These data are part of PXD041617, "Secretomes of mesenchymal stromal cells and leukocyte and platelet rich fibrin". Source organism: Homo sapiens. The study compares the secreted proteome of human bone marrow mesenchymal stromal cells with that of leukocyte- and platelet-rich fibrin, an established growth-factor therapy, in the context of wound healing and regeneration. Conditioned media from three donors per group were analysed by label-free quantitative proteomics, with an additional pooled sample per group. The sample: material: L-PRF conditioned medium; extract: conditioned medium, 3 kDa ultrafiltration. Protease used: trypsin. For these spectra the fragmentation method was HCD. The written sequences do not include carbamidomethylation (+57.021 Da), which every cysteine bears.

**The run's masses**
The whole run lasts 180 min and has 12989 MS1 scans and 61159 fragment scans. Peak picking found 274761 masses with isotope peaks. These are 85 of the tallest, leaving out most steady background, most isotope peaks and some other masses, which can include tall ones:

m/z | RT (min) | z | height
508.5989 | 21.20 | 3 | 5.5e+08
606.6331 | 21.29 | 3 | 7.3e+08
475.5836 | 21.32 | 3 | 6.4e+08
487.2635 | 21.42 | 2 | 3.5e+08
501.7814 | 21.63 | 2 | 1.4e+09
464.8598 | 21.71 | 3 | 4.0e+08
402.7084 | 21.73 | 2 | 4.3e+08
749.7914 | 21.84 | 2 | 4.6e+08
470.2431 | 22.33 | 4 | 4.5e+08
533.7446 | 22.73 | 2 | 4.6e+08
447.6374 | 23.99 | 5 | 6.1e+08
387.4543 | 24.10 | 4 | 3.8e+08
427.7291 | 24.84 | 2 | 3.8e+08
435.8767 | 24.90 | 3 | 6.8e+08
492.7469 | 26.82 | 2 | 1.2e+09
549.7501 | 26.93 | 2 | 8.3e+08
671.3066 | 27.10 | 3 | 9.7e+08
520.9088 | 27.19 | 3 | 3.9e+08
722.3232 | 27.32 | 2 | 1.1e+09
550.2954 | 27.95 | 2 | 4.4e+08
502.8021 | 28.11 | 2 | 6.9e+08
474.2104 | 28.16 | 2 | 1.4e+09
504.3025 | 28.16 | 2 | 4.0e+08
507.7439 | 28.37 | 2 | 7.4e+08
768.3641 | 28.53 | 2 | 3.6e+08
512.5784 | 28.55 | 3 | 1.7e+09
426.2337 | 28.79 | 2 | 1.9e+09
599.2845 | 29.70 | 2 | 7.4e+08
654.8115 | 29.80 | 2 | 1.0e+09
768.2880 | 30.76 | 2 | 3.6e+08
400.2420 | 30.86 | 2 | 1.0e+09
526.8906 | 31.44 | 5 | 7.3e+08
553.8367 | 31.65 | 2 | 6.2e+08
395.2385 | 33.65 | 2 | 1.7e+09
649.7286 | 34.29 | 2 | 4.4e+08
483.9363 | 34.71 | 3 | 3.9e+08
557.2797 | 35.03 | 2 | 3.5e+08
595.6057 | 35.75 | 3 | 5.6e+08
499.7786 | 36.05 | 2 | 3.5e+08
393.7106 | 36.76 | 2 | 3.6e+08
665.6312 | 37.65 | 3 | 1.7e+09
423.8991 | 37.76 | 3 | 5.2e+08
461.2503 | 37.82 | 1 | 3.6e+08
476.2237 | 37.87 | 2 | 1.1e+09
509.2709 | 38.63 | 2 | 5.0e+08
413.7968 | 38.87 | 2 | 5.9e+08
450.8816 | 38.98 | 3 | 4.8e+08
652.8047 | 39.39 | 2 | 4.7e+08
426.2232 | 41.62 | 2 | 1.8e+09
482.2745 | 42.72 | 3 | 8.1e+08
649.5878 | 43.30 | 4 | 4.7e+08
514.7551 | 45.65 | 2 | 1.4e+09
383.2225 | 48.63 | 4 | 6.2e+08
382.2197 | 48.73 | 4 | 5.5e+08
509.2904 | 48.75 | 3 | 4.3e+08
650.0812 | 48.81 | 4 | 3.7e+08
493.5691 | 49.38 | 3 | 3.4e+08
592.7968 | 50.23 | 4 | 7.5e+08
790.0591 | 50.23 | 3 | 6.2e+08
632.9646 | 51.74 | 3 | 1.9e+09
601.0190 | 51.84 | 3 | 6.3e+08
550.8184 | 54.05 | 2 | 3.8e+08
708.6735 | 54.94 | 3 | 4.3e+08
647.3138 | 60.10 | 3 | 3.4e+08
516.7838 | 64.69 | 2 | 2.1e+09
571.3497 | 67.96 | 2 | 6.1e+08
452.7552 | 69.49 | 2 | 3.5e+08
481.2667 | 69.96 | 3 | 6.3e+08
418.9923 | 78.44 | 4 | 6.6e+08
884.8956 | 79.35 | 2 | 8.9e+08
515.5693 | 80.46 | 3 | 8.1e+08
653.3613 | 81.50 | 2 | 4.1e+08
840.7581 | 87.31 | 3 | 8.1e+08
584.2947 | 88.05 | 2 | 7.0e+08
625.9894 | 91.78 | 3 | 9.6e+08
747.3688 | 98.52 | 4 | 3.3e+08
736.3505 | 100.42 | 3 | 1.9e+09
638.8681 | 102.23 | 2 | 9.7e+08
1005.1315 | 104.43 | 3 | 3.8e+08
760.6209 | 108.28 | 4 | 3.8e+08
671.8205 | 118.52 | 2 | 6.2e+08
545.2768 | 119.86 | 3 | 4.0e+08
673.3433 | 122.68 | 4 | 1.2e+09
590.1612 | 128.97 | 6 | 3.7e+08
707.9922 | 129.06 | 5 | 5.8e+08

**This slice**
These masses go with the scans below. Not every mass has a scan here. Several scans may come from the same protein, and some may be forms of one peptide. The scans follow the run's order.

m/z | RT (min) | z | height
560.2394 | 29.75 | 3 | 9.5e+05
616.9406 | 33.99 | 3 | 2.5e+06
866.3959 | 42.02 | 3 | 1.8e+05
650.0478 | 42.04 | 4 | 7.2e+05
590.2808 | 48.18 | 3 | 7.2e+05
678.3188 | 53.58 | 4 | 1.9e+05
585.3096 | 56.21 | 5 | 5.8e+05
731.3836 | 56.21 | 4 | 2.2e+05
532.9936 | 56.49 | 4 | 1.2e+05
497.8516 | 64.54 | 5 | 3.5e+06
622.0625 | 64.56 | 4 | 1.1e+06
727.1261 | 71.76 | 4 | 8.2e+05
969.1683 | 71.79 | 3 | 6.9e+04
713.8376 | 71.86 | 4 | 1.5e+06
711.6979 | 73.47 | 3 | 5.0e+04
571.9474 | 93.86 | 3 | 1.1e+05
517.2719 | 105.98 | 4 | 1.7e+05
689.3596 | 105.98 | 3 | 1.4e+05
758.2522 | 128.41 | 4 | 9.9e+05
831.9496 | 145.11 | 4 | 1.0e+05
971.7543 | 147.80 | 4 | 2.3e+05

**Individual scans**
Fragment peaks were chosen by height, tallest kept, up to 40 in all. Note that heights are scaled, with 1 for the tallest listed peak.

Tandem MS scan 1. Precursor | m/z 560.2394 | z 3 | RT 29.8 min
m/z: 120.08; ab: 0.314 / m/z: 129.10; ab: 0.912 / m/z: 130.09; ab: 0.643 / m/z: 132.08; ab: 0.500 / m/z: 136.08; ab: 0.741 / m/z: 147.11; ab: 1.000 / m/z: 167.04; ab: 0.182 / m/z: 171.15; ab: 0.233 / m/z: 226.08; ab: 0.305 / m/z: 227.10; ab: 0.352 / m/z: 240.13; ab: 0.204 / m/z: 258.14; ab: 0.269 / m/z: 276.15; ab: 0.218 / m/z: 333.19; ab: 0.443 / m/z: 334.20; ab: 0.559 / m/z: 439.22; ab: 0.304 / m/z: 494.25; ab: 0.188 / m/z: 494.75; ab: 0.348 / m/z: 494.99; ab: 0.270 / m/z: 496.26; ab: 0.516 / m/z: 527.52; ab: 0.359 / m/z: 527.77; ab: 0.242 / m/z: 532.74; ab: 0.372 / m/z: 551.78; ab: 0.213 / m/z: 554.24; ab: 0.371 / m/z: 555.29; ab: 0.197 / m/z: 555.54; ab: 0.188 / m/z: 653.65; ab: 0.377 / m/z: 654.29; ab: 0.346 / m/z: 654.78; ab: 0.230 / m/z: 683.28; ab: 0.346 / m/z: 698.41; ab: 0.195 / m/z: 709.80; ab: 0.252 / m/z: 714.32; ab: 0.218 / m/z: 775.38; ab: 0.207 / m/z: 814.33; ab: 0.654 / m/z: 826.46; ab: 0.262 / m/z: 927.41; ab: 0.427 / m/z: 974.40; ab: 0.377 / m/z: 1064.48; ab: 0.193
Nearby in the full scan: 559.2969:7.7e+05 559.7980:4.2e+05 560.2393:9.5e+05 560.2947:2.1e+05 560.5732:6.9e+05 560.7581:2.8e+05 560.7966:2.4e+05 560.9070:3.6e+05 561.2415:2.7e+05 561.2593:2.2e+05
Annotation:
- 129.10: y1-H2O
- 130.09: y1-NH3
- 136.08: immonium Y
- 147.11: y1
- 226.08: b2-NH3
- 258.14: y2-H2O
- 276.15: y2
- 439.22: y3
- 532.74: y8++
- 554.24: y4
- 683.28: y5
- 709.80: y11-H2O++
- 814.33: y6
- 927.41: y7
- 1064.48: y8
Call: NQENEHLMEDYEK [0.99]
From: Alpha-actinin-4 (ACTN4, O43707)

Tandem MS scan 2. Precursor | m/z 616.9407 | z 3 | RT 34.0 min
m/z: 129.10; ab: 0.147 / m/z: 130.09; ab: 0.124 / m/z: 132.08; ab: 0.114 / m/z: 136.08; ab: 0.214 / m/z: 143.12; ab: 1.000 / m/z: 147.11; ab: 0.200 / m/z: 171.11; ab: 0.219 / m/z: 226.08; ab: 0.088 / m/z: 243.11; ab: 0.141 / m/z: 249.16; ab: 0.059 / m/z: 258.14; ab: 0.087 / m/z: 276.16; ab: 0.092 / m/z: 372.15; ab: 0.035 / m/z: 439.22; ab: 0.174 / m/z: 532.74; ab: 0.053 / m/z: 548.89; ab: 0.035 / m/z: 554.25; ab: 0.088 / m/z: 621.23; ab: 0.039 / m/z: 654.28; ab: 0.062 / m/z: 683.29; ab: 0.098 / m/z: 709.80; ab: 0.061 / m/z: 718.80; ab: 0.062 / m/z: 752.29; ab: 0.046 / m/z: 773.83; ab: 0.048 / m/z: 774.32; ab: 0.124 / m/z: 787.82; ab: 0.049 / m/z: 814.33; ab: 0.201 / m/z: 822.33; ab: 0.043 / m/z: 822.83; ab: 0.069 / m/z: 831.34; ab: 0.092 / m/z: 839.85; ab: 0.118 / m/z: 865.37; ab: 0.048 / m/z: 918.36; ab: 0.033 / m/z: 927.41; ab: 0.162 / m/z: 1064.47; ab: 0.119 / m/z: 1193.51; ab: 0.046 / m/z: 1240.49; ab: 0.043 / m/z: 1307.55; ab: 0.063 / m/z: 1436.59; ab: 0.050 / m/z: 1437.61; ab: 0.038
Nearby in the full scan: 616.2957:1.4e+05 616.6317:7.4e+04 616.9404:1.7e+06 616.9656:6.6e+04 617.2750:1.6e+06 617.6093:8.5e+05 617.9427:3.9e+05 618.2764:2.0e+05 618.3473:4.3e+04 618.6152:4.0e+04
Relative to scan 1, the neutral mass is about 170.10 Da heavier. Shared peaks include scan 1's y2, y3, y4, y5, y6, y7, y8 and y8++.
Annotation:
- 129.10: y1-H2O
- 130.09: y1-NH3
- 136.08: immonium Y
- 143.12: a2
- 147.11: y1
- 171.11: b2
- 243.11: internal NQ
- 258.14: y2-H2O
- 276.16: y2
- 372.15: internal NQE
- 439.22: y3
- 532.74: y8++
- 554.25: y4
- 654.28: y10++
- 683.29: y5
- 709.80: y11-H2O++
- 718.80: y11++
- 773.83: y12-H2O++
- 774.32: y12-NH3++
- 814.33: y6
- 831.34: y13-NH3++
- 839.85: y13++
- 927.41: y7
- 1064.47: y8
- 1193.51: y9
- 1307.55: y10
- 1436.59: y11
Call: AVNQENEHLMEDYEK [0.99]
From: Alpha-actinin-4 (ACTN4, O43707)

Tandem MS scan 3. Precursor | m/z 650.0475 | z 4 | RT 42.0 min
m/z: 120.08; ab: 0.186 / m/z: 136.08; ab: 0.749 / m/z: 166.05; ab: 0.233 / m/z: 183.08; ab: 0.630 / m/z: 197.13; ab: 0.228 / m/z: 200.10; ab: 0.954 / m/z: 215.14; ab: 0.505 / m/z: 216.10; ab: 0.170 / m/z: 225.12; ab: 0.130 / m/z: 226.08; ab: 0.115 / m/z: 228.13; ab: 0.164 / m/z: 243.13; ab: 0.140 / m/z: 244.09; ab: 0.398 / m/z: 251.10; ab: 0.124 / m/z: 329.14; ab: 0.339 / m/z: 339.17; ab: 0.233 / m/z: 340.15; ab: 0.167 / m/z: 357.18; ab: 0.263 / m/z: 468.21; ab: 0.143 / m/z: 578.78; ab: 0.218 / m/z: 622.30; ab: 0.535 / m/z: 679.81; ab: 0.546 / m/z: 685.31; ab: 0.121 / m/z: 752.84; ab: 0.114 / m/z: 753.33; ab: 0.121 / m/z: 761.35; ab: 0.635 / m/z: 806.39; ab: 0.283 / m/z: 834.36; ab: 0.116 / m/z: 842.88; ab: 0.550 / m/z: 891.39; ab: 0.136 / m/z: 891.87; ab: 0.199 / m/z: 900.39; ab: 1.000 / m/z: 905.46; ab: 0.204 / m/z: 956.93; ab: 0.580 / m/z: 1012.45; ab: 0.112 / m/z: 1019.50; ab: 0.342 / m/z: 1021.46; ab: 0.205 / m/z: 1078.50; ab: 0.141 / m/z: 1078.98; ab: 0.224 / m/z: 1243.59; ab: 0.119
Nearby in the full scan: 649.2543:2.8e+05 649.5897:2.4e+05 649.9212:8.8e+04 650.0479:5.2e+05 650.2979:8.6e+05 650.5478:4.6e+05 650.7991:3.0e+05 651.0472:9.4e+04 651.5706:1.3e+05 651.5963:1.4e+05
Annotation:
- 136.08: immonium Y
- 183.08: b2-NH3
- 200.10: b2
- 215.14: internal EL-CO
- 216.10: internal NT
- 225.12: internal EL-H2O
- 226.08: internal NE-H2O
- 228.13: internal LN
- 243.13: internal EL
- 244.09: internal NE
- 329.14: b3
- 339.17: internal ELN-H2O
- 357.18: internal ELN
- 578.78: y9++
- 622.30: y10++
- 679.81: y11++
- 685.31: b6
- 752.84: y12-NH3++
- 761.35: y12++
- 806.39: y6
- 834.36: y13-NH3++
- 842.88: y13++
- 891.39: y14-H2O++
- 891.87: y14-NH3++
- 900.39: y14++
- 905.46: y7
- 956.93: y15++
- 1012.45: y16-H2O++
- 1019.50: y8
- 1021.46: y16++
- 1243.59: y10
Call: AQELNELDYYDSHNVNTRCQK [0.99]
From: Alpha-actinin-4 (ACTN4, O43707)

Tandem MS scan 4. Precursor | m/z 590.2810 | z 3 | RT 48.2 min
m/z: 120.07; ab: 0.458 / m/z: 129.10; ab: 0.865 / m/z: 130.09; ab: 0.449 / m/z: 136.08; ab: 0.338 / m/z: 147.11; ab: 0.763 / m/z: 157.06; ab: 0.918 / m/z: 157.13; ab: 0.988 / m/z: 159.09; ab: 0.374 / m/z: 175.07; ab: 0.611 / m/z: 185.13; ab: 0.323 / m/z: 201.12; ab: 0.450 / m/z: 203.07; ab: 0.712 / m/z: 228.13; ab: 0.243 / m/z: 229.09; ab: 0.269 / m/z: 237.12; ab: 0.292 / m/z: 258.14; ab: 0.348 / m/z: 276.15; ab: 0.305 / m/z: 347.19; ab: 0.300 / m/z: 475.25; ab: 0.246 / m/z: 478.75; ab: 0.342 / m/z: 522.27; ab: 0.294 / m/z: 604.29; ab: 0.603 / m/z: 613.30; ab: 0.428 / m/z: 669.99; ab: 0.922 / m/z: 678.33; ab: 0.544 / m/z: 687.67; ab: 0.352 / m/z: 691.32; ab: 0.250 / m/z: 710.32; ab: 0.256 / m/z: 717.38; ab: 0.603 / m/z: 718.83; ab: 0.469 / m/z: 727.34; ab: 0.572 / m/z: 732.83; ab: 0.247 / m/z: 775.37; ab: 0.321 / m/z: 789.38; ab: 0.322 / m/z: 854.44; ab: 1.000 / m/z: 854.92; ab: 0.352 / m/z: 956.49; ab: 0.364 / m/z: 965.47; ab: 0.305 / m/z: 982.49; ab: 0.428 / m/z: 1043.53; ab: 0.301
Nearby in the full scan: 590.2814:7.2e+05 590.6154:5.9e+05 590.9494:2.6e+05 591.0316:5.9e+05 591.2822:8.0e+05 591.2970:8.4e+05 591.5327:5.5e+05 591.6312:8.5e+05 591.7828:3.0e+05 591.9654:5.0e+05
Annotation:
- 129.10: y1-H2O
- 130.09: y1-NH3
- 147.11: y1
- 159.09: immonium W
- 175.07: a2
- 203.07: b2
- 228.13: internal IN
- 229.09: internal NN
- 258.14: y2-H2O
- 276.15: y2
- 347.19: y3
- 475.25: y4
- 604.29: y5
- 613.30: y10++
- 717.38: y6
- 718.83: y12-NH3++
- 727.34: y12++
- 775.37: y13-NH3++
- 854.44: y7
- 965.47: y8-NH3
- 982.49: y8
Call: SDINNGWQHLEQAEK [0.99]
From: Alpha-actinin-4 (ACTN4, O43707)

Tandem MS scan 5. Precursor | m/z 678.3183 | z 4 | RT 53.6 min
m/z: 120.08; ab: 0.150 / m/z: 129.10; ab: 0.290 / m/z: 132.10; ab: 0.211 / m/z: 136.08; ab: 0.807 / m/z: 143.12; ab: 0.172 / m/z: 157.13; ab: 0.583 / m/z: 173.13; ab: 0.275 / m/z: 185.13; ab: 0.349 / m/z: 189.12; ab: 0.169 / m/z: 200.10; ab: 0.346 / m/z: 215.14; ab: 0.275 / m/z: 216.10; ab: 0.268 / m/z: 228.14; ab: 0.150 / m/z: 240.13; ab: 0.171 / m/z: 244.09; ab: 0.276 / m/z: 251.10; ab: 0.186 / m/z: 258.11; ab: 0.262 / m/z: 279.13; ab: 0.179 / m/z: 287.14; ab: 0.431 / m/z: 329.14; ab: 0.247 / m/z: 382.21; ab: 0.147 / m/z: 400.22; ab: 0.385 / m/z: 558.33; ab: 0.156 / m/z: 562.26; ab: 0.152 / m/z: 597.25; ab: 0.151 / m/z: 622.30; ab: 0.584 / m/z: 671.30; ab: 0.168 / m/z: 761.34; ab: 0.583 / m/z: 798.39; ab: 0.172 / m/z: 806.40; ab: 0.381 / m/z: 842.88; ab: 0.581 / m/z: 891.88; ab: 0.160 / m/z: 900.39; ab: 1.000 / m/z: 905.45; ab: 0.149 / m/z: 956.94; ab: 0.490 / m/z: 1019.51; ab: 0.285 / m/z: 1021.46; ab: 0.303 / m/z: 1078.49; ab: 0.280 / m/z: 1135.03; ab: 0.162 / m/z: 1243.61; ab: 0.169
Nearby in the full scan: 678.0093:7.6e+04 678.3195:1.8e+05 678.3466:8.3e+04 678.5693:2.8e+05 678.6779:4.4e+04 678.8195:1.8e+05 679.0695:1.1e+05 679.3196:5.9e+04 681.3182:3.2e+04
Against scan 3, this peptide measures about 113.08 Da heavier. Shared peaks include that scan's y8, y10, y10++, y12++, y13++, y14++, y15++ and y16++. Shifted by that mass: that scan's b6 to 798.39 (b7 here).
Annotation:
- 129.10: y1-H2O
- 136.08: immonium Y
- 157.13: a2
- 185.13: b2
- 200.10: internal AQ
- 216.10: internal NT
- 228.14: internal LN
- 244.09: internal NE
- 258.11: internal QE
- 329.14: internal AQE
- 562.26: y13+++
- 622.30: y10++
- 671.30: y11-NH3++
- 761.34: y12++
- 798.39: b7
- 806.40: y6
- 842.88: y13++
- 891.88: y14-NH3++
- 900.39: y14++
- 905.45: y7
- 956.94: y15++
- 1019.51: y8
- 1021.46: y16++
- 1078.49: y17++
- 1135.03: y18++
- 1243.61: y10
Call: IAQELNELDYYDSHNVNTRCQK [0.99]
From: Alpha-actinin-4 (ACTN4, O43707)

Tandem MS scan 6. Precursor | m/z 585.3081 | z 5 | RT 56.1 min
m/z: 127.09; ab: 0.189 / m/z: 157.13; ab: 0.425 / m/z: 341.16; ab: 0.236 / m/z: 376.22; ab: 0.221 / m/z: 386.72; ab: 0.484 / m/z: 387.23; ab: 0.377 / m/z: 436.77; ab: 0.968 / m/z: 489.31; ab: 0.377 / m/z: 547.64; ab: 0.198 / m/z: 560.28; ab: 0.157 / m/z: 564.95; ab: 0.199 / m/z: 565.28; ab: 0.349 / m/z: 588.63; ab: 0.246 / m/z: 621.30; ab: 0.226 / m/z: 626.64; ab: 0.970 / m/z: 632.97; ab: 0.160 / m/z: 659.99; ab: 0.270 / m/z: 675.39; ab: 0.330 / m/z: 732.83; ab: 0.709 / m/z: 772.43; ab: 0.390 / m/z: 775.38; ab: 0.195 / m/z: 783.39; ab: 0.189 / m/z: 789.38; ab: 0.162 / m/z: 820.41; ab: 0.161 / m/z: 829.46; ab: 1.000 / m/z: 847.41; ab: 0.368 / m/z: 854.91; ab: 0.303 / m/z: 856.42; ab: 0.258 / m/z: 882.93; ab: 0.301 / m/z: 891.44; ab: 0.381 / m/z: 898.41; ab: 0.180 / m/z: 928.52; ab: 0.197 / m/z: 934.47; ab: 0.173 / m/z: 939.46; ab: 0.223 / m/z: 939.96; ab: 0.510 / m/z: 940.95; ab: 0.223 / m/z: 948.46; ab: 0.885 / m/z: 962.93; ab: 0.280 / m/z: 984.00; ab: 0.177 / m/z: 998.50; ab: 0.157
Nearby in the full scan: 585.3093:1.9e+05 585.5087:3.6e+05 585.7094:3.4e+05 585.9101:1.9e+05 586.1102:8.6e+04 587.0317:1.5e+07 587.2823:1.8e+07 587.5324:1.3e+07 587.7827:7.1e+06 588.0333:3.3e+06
Annotation:
- 341.16: internal GPW
- 376.22: y3
- 386.72: y6++
- 489.31: y4
- 675.39: y5
- 772.43: y6
- 783.39: b13-NH3++
- 829.46: y7
- 847.41: b14-NH3++
- 882.93: b15-NH3++
- 891.44: b15++
- 928.52: y8
- 939.46: b16-H2O++
- 939.96: b16-NH3++
- 948.46: b16++
Call: QQSNEHLRRQFASQANVVGPWIQTK [0.90]
From: Alpha-actinin-4 (ACTN4, O43707)

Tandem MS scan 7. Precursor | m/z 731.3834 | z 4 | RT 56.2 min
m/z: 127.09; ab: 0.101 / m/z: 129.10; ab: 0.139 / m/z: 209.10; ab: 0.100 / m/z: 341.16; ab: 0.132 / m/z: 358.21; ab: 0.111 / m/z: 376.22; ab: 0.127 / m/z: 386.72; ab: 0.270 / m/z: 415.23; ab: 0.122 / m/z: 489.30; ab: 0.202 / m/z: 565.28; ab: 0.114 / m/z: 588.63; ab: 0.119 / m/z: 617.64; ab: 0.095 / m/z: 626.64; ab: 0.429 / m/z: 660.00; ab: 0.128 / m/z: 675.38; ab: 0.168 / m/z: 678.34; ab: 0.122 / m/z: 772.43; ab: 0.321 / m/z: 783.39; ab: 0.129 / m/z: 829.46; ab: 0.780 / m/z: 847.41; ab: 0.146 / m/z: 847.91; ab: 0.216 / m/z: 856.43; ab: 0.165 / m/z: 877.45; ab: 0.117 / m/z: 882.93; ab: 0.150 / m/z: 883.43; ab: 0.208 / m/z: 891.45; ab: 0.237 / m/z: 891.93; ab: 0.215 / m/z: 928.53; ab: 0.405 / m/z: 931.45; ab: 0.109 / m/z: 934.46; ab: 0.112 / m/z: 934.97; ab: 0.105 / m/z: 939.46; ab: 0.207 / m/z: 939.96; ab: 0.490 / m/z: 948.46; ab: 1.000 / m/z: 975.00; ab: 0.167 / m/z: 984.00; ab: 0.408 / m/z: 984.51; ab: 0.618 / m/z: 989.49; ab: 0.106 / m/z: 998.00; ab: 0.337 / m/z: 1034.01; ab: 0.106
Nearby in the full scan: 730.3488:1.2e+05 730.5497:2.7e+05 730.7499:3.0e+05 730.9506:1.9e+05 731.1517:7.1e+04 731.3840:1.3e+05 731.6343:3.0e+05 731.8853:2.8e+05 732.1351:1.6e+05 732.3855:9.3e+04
Same neutral mass as scan 6, at another charge and at about the same time. Shared peaks include that scan's b16++, y3, y4, y5, y6, y6++, y7 and y8.
Annotation:
- 129.10: y1-H2O
- 341.16: internal GPW
- 358.21: y3-H2O
- 376.22: y3
- 386.72: y6++
- 415.23: y7++
- 489.30: y4
- 675.38: y5
- 772.43: y6
- 783.39: b13-NH3++
- 829.46: y7
- 847.41: b14-NH3++
- 882.93: b15-NH3++
- 883.43: b15-NH3++ isotope
- 891.45: b15++
- 928.53: y8
- 939.46: b16-H2O++
- 939.96: b16-NH3++
- 948.46: b16++
- 989.49: b17-NH3++
- 998.00: b17++
Call: QQSNEHLRRQFASQANVVGPWIQTK [0.90]
From: Alpha-actinin-4 (ACTN4, O43707)

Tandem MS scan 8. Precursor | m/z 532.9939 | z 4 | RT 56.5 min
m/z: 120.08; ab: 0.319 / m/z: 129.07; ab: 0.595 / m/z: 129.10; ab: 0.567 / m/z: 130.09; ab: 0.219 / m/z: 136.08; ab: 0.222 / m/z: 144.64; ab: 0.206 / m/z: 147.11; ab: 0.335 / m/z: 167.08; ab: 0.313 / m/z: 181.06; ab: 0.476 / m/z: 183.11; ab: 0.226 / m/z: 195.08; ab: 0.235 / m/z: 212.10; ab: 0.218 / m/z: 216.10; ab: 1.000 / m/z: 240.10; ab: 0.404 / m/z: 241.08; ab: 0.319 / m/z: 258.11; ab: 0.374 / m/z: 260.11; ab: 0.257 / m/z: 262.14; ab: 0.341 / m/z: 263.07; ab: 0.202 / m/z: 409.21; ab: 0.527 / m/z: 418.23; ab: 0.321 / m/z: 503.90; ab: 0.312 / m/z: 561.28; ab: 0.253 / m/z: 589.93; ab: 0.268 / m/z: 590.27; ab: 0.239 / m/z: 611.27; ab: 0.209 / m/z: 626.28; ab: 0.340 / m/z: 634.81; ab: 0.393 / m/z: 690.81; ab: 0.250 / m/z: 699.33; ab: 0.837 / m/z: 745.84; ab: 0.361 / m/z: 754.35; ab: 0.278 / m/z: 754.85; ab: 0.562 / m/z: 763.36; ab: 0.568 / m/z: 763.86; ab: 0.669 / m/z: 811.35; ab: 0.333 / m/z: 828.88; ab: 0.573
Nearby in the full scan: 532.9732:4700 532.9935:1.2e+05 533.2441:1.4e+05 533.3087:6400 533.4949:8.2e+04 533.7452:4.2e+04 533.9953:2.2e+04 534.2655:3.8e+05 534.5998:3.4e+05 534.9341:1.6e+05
Annotation:
- 120.08: immonium F
- 129.10: y1-H2O
- 130.09: y1-NH3
- 147.11: y1
- 216.10: b2
- 240.10: internal QE-H2O
- 258.11: internal QE
- 260.11: internal QM
- 262.14: y2
- 409.21: y3
- 561.28: y9++
- 634.81: y10++
- 690.81: y11-NH3++
- 699.33: y11++
- 754.35: y12-H2O++
- 754.85: y12-NH3++
- 763.36: y12++
- 763.86: y12++ isotope
- 828.88: y13++
Call: SQEQMQEFRASFNHFDK [0.99]
From: Alpha-actinin-4 (ACTN4, O43707)

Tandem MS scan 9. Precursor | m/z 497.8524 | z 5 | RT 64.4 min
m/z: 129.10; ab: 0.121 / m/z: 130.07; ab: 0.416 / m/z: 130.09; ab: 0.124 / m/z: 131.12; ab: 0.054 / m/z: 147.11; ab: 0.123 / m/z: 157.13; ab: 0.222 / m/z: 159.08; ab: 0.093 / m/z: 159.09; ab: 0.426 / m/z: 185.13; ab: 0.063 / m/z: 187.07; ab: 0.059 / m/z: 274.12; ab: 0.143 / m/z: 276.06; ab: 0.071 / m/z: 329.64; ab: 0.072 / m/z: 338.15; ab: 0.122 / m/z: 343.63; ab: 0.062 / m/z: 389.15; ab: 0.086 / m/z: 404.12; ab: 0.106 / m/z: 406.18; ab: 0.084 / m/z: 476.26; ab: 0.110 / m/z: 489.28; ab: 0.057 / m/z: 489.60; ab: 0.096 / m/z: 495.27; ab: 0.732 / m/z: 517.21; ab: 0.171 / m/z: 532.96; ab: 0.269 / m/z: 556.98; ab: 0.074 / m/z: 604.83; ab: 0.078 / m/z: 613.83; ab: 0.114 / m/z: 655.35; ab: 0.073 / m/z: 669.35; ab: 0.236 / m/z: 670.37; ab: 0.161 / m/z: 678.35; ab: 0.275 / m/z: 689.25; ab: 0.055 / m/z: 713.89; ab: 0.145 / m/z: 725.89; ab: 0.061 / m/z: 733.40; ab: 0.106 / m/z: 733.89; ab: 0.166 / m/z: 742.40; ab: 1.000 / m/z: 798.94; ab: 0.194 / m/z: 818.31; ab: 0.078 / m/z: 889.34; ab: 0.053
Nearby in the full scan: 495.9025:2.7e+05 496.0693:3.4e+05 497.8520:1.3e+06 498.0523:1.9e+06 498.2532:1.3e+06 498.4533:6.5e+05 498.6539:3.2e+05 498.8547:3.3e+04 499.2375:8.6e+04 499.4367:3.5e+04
Annotation:
- 129.10: y1-H2O
- 130.09: y1-NH3
- 147.11: y1
- 157.13: internal AL-CO
- 159.08: internal DA-CO
- 159.09: immonium W
- 185.13: internal AL
- 187.07: internal DA
- 274.12: b2
- 276.06: internal CD
- 389.15: b3
- 404.12: internal CDQ
- 476.26: y12+++
- 495.27: y13+++
- 517.21: b4
- 532.96: y14+++
- 604.83: y10-H2O++
- 613.83: y10++
- 713.89: y12++
- 733.40: y13-H2O++
- 733.89: y13-NH3++
- 742.40: y13++
- 798.94: y14++
- 818.31: b6
Call: ICDQWDALGSLTHSRREALEK [0.99]
From: Alpha-actinin-4 (ACTN4, O43707)

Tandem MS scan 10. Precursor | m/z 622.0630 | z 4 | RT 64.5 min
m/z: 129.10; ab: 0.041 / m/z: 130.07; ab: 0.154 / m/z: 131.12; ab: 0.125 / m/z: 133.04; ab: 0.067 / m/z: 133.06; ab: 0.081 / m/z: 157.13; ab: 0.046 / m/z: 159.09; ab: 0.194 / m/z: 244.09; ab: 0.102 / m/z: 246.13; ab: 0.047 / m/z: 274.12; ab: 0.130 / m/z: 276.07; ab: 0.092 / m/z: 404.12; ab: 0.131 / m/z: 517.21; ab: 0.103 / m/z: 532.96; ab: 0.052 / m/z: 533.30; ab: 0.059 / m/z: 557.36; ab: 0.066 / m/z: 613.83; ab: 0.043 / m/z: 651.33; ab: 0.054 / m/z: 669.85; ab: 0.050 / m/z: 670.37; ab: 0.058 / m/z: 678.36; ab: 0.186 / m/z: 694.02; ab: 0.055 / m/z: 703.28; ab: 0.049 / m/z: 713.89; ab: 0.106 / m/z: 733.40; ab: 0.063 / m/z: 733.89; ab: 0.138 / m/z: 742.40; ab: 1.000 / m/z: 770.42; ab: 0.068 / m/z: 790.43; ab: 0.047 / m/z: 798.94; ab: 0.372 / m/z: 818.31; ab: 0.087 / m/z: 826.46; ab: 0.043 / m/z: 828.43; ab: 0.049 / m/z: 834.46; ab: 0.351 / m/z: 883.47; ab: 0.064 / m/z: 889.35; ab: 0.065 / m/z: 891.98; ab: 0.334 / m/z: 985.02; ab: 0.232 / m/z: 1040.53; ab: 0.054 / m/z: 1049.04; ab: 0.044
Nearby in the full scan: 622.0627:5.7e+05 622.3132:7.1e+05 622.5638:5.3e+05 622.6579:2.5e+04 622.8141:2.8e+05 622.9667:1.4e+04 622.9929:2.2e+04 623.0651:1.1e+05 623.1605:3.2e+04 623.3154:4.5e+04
Same neutral mass as scan 9, in a different charge state and at about the same time. The peaks in common include that scan's b2, b4, b6, y10++, y12++, y13++, y14++ and y14+++.
Annotation:
- 129.10: y1-H2O
- 133.04: immonium C(cam)
- 159.09: immonium W
- 244.09: internal DQ
- 246.13: a2
- 274.12: b2
- 276.07: internal CD
- 404.12: internal CDQ
- 517.21: b4
- 532.96: y14+++
- 533.30: y14+++ isotope
- 613.83: y10++
- 670.37: y11++
- 703.28: b5
- 713.89: y12++
- 733.40: y13-H2O++
- 733.89: y13-NH3++
- 742.40: y13++
- 790.43: y14-NH3++
- 798.94: y14++
- 818.31: b6
- 834.46: y15++
- 883.47: y16-NH3++
- 889.35: b7
- 891.98: y16++
- 985.02: y17++
- 1040.53: y18-NH3++
- 1049.04: y18++
Call: ICDQWDALGSLTHSRREALEK [0.99]
From: Alpha-actinin-4 (ACTN4, O43707)

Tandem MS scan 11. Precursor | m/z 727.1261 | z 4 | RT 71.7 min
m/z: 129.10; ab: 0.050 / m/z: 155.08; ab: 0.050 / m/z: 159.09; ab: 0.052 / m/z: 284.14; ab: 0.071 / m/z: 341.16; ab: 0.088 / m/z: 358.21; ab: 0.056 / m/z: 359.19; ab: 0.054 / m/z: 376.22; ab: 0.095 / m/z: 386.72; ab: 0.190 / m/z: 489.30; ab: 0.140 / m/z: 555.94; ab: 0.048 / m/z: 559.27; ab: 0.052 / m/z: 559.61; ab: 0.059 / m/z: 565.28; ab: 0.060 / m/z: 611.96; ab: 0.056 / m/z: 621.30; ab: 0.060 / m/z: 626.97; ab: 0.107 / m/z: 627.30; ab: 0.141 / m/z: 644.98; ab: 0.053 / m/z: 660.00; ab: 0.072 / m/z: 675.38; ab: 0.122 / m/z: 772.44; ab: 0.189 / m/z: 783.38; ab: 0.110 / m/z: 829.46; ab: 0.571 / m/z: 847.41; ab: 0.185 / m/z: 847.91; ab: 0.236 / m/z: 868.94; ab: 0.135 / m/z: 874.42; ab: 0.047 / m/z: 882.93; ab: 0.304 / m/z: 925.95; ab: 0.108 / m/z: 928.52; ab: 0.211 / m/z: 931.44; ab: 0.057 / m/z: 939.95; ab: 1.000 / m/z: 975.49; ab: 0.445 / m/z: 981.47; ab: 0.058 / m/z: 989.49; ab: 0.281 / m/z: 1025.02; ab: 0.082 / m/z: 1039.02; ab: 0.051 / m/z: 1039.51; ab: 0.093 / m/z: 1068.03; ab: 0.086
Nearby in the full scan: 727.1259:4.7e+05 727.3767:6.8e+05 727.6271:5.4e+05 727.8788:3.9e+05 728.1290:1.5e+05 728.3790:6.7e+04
Compared with scan 6, the neutral mass is about 17.03 Da lighter. Shared peaks include scan 6's y3, y4, y5, y6, y6++, y7 and y8. Moved by the same mass, divided by the ion's charge: scan 6's b15++ to 882.93, b16++ to 939.95.
Annotation:
- 129.10: y1-H2O
- 155.08: internal GP
- 159.09: immonium W
- 284.14: internal PW
- 341.16: internal GPW
- 358.21: y3-H2O
- 359.19: y3-NH3
- 376.22: y3
- 386.72: y6++
- 489.30: y4
- 565.28: b14+++
- 626.97: b16+++
- 627.30: b16+++ isotope
- 660.00: b17+++
- 675.38: y5
- 772.44: y6
- 783.38: b13++
- 829.46: y7
- 847.41: b14++
- 847.91: b14++ isotope
- 874.42: b15-NH3++
- 882.93: b15++
- 928.52: y8
- 931.44: b16-NH3++
- 939.95: b16++
- 989.49: b17++
- 1039.02: b18++
Call: [Gln->pyro-Glu]-QQSNEHLRRQFASQANVVGPWIQTK [0.90]
From: Alpha-actinin-4 (ACTN4, O43707)

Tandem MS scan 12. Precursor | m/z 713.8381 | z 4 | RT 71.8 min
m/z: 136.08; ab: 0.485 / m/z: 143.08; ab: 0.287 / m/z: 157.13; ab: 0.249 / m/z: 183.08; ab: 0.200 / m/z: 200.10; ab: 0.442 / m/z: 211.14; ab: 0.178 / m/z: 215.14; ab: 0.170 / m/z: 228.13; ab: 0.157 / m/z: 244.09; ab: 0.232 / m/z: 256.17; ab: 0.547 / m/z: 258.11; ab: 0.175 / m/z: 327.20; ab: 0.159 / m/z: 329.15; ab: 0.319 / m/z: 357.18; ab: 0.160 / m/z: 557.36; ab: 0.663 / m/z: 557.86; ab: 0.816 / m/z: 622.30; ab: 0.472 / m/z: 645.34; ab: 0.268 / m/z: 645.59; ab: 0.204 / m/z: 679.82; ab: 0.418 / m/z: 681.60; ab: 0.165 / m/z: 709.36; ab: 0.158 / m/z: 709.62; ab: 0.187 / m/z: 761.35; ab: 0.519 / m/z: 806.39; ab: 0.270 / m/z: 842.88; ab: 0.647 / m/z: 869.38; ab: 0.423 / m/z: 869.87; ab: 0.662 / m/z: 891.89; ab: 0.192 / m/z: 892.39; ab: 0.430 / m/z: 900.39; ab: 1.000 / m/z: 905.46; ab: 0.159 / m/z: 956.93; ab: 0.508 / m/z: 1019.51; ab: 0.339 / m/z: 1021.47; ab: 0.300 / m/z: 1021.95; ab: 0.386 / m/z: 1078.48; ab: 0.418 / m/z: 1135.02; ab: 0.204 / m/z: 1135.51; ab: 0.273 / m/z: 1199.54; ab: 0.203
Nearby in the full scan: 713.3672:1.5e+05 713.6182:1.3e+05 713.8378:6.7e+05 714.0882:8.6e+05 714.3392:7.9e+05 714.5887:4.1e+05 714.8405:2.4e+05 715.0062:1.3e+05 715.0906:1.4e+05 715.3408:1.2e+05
Against scan 5, this peptide measures about 142.08 Da heavier. Shared peaks include scan 5's y8, y10++, y12++, y13++, y14++, y15++, y17++ and y18++. Moved by the same mass: scan 5's b2 to 327.20 (b4 here).
Annotation:
- 136.08: immonium Y
- 143.08: b2
- 200.10: internal AQ
- 228.13: internal LN
- 244.09: internal NE
- 256.17: b3
- 258.11: internal QE
- 327.20: b4
- 329.15: internal AQE
- 357.18: internal ELN
- 622.30: y10++
- 679.82: y11++
- 761.35: y12++
- 806.39: y6
- 842.88: y13++
- 900.39: y14++
- 905.46: y7
- 956.93: y15++
- 1019.51: y8
- 1078.48: y17++
- 1135.02: y18++
- 1199.54: y19++
Call: AAIAQELNELDYYDSHNVNTRCQK [0.99]
From: Alpha-actinin-4 (ACTN4, O43707)

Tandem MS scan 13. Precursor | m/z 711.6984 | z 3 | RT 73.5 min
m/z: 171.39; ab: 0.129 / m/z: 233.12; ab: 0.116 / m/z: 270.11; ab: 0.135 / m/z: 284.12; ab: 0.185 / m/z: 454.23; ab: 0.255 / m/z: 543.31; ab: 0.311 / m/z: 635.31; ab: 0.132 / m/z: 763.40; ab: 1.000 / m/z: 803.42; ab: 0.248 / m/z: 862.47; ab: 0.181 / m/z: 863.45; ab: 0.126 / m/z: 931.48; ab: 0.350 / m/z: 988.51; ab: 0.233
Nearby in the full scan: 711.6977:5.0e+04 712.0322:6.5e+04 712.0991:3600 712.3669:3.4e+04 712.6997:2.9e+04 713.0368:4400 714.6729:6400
Annotation:
- 270.11: internal GPD
- 284.12: internal PDA
- 454.23: internal PGALD
- 543.31: b5
- 763.40: y7
- 803.42: b7
- 862.47: y8
- 931.48: b8
- 988.51: b9
Call: IARMAPYQGPDAVPGALDYK [0.90]
From: Alpha-actinin-4 (ACTN4, O43707)

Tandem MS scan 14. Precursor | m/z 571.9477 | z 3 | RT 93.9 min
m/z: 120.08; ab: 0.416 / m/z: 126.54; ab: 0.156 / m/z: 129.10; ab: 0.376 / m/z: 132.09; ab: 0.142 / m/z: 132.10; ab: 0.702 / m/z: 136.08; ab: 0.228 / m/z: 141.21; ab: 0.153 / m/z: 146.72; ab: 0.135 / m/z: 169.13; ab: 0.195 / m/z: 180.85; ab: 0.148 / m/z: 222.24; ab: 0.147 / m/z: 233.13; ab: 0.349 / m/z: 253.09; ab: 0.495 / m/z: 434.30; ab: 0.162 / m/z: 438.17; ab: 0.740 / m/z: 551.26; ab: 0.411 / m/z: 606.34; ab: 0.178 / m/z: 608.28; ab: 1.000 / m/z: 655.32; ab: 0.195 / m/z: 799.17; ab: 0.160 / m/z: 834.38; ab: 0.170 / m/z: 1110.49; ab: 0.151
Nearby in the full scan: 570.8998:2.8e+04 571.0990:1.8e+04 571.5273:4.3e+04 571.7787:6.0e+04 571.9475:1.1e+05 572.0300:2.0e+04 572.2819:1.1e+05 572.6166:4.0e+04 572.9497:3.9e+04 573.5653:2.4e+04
Annotation:
- 120.08: immonium F
- 132.10: y1
- 253.09: b2
- 438.17: b5
- 551.26: b6
- 608.28: b7
- 655.32: b13++
- 834.38: b9
- 1110.49: b11
Call: DHGGALGPEEFKACLI [0.99]
From: Alpha-actinin-4 (ACTN4, O43707)

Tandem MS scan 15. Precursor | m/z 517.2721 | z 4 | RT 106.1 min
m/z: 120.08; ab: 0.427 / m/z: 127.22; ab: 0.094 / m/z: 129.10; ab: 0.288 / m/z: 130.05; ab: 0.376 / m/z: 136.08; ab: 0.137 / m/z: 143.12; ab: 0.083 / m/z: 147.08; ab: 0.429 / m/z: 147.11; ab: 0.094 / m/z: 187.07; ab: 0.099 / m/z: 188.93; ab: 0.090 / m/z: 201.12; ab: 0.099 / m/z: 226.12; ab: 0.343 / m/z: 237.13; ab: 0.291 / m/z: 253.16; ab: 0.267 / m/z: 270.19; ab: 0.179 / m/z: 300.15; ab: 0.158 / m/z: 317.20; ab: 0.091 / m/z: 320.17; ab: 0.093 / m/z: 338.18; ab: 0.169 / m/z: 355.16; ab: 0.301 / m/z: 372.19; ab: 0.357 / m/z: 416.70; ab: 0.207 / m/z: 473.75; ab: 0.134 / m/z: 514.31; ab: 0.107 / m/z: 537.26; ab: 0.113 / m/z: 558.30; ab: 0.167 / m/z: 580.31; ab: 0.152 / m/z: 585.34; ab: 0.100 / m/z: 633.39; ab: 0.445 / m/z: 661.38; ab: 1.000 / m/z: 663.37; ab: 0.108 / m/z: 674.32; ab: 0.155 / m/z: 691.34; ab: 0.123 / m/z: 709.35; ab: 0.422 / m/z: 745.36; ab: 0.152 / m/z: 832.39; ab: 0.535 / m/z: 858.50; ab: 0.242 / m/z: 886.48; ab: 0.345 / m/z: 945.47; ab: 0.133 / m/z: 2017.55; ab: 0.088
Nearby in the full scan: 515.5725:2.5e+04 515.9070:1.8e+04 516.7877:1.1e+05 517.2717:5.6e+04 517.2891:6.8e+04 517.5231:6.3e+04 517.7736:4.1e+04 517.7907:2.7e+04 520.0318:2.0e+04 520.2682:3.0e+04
Annotation:
- 120.08: immonium F
- 129.10: y1-H2O
- 147.11: y1
- 237.13: b2
- 300.15: internal IEG
- 320.17: b3-H2O
- 338.18: b3
- 416.70: y7++
- 537.26: y4
- 558.30: y10++
- 580.31: b5
- 674.32: y5
- 691.34: b6-H2O
- 709.35: b6
- 745.36: y6
- 832.39: y7
- 945.47: y8
Call: VHTIEEIEGLISAHDQFK [0.99]
From: Alpha-actinin-4 (ACTN4, O43707)

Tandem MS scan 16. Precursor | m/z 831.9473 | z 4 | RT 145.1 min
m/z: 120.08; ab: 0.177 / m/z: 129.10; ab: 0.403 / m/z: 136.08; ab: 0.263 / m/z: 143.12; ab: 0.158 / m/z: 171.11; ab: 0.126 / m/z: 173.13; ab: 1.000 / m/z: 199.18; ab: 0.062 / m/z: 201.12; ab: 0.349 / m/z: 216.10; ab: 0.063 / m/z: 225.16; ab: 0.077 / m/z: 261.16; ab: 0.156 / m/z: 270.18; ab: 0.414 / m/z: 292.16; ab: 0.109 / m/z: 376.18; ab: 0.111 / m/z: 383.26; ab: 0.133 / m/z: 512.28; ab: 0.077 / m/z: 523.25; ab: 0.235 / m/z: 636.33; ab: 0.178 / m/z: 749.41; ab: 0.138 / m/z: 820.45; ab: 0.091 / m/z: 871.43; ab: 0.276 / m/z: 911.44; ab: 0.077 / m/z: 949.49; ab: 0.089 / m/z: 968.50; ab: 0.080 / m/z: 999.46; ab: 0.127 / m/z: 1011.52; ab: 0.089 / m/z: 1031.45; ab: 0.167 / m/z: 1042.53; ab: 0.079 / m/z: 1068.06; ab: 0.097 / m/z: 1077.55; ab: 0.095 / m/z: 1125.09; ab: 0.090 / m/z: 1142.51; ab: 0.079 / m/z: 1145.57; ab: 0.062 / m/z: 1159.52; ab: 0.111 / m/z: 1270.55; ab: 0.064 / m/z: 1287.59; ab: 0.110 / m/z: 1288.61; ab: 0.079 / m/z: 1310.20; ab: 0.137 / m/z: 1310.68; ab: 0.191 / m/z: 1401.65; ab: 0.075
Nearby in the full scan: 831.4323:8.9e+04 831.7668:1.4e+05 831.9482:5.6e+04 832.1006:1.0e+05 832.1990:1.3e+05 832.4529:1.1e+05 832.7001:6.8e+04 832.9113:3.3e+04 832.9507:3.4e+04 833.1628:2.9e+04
Annotation:
- 120.08: immonium F
- 129.10: y1-H2O
- 136.08: immonium Y
- 173.13: a2
- 201.12: b2
- 261.16: y2
- 292.16: internal YK
- 376.18: y3
- 523.25: y4
- 636.33: y5
- 749.41: y6
- 820.45: y7
- 949.49: y8
- 968.50: y16-H2O++
- 1011.52: b17++
- 1068.06: b18++
- 1077.55: y9
- 1145.57: b10
- 1310.20: y22++
Call: SIVDYKPNLDLLEQQHQLIQEALIFDNK [0.90]
From: Alpha-actinin-4 (ACTN4, O43707)

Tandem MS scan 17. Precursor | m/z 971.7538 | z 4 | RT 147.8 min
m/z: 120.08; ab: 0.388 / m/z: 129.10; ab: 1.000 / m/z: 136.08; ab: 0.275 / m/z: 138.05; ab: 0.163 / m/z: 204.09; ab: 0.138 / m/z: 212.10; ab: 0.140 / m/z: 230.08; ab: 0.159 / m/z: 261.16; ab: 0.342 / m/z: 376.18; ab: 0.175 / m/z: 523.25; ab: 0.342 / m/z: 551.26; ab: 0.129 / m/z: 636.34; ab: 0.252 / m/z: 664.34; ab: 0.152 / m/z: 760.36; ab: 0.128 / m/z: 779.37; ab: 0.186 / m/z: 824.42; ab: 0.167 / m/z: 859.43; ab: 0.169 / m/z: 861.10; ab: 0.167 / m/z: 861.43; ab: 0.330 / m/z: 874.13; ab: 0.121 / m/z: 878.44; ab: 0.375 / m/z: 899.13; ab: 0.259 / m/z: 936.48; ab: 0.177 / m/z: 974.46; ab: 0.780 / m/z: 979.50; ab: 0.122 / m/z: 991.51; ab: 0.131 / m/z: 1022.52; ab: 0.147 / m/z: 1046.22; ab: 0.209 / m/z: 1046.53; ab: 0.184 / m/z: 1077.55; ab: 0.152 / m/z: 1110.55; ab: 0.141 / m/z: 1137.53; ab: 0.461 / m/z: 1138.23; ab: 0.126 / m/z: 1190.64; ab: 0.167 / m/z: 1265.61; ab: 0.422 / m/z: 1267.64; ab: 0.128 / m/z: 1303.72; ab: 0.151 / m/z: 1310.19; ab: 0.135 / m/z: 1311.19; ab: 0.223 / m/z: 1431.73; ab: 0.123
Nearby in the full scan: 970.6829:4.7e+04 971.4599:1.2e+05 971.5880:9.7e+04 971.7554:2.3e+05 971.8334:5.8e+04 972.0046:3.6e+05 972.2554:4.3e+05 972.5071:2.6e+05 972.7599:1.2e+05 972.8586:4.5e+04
Compared with scan 16, this peptide measures about 559.23 Da heavier. Shared peaks include scan 16's y2, y3, y4, y5, y9 and y22++. Moved by the same mass: that scan's b2 to 760.36 (b6 here).
Annotation:
- 120.08: immonium F
- 129.10: y1-H2O
- 136.08: immonium Y
- 212.10: internal PN
- 230.08: internal DN
- 261.16: y2
- 376.18: y3
- 523.25: y4
- 636.34: y5
- 760.36: b6
- 859.43: b7
- 861.10: b21+++
- 861.43: b21+++ isotope
- 936.48: b23+++
- 974.46: b8
- 1077.55: y9
- 1137.53: b9
- 1190.64: y10
- 1265.61: b10
- 1303.72: y11
- 1310.19: y22++
Call: [Gln->pyro-Glu]-QYERSIVDYKPNLDLLEQQHQLIQEALIFDNK [0.90]
From: Alpha-actinin-4 (ACTN4, O43707)

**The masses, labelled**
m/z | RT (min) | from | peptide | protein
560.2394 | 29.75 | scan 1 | NQENEHLMEDYEK | ACTN4
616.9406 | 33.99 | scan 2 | AVNQENEHLMEDYEK | ACTN4
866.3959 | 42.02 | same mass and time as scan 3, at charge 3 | AQELNELDYYDSHNVNTRCQK | ACTN4
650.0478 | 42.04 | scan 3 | AQELNELDYYDSHNVNTRCQK | ACTN4
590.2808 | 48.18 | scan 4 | SDINNGWQHLEQAEK | ACTN4
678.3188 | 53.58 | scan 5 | IAQELNELDYYDSHNVNTRCQK | ACTN4
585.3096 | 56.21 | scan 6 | QQSNEHLRRQFASQANVVGPWIQTK | ACTN4
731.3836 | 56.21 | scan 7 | QQSNEHLRRQFASQANVVGPWIQTK | ACTN4
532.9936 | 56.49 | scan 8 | SQEQMQEFRASFNHFDK | ACTN4
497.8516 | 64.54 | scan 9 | ICDQWDALGSLTHSRREALEK | ACTN4
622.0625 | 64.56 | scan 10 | ICDQWDALGSLTHSRREALEK | ACTN4
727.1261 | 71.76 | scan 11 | [Gln->pyro-Glu]-QQSNEHLRRQFASQANVVGPWIQTK | ACTN4
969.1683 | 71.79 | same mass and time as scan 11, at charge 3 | [Gln->pyro-Glu]-QQSNEHLRRQFASQANVVGPWIQTK | ACTN4
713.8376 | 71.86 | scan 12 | AAIAQELNELDYYDSHNVNTRCQK | ACTN4
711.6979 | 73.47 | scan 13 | IARMAPYQGPDAVPGALDYK | ACTN4
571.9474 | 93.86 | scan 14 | DHGGALGPEEFKACLI | ACTN4
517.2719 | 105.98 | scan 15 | VHTIEEIEGLISAHDQFK | ACTN4
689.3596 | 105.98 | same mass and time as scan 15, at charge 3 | VHTIEEIEGLISAHDQFK | ACTN4
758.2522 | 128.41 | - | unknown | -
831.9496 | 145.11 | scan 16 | SIVDYKPNLDLLEQQHQLIQEALIFDNK | ACTN4
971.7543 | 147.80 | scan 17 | [Gln->pyro-Glu]-QYERSIVDYKPNLDLLEQQHQLIQEALIFDNK | ACTN4

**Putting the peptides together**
- Scans 1, 2, 3, 4, 5, 6, 7, 8, 9, 10, 11, 12, 13, 14, 15, 16 and 17: 14 peptides of Alpha-actinin-4 (ACTN4, O43707). These scans cover residues 286-300, 381-395, 474-518, 557-574, 644-668, 692-723, 763-795 and 880-899 of its 911 residues.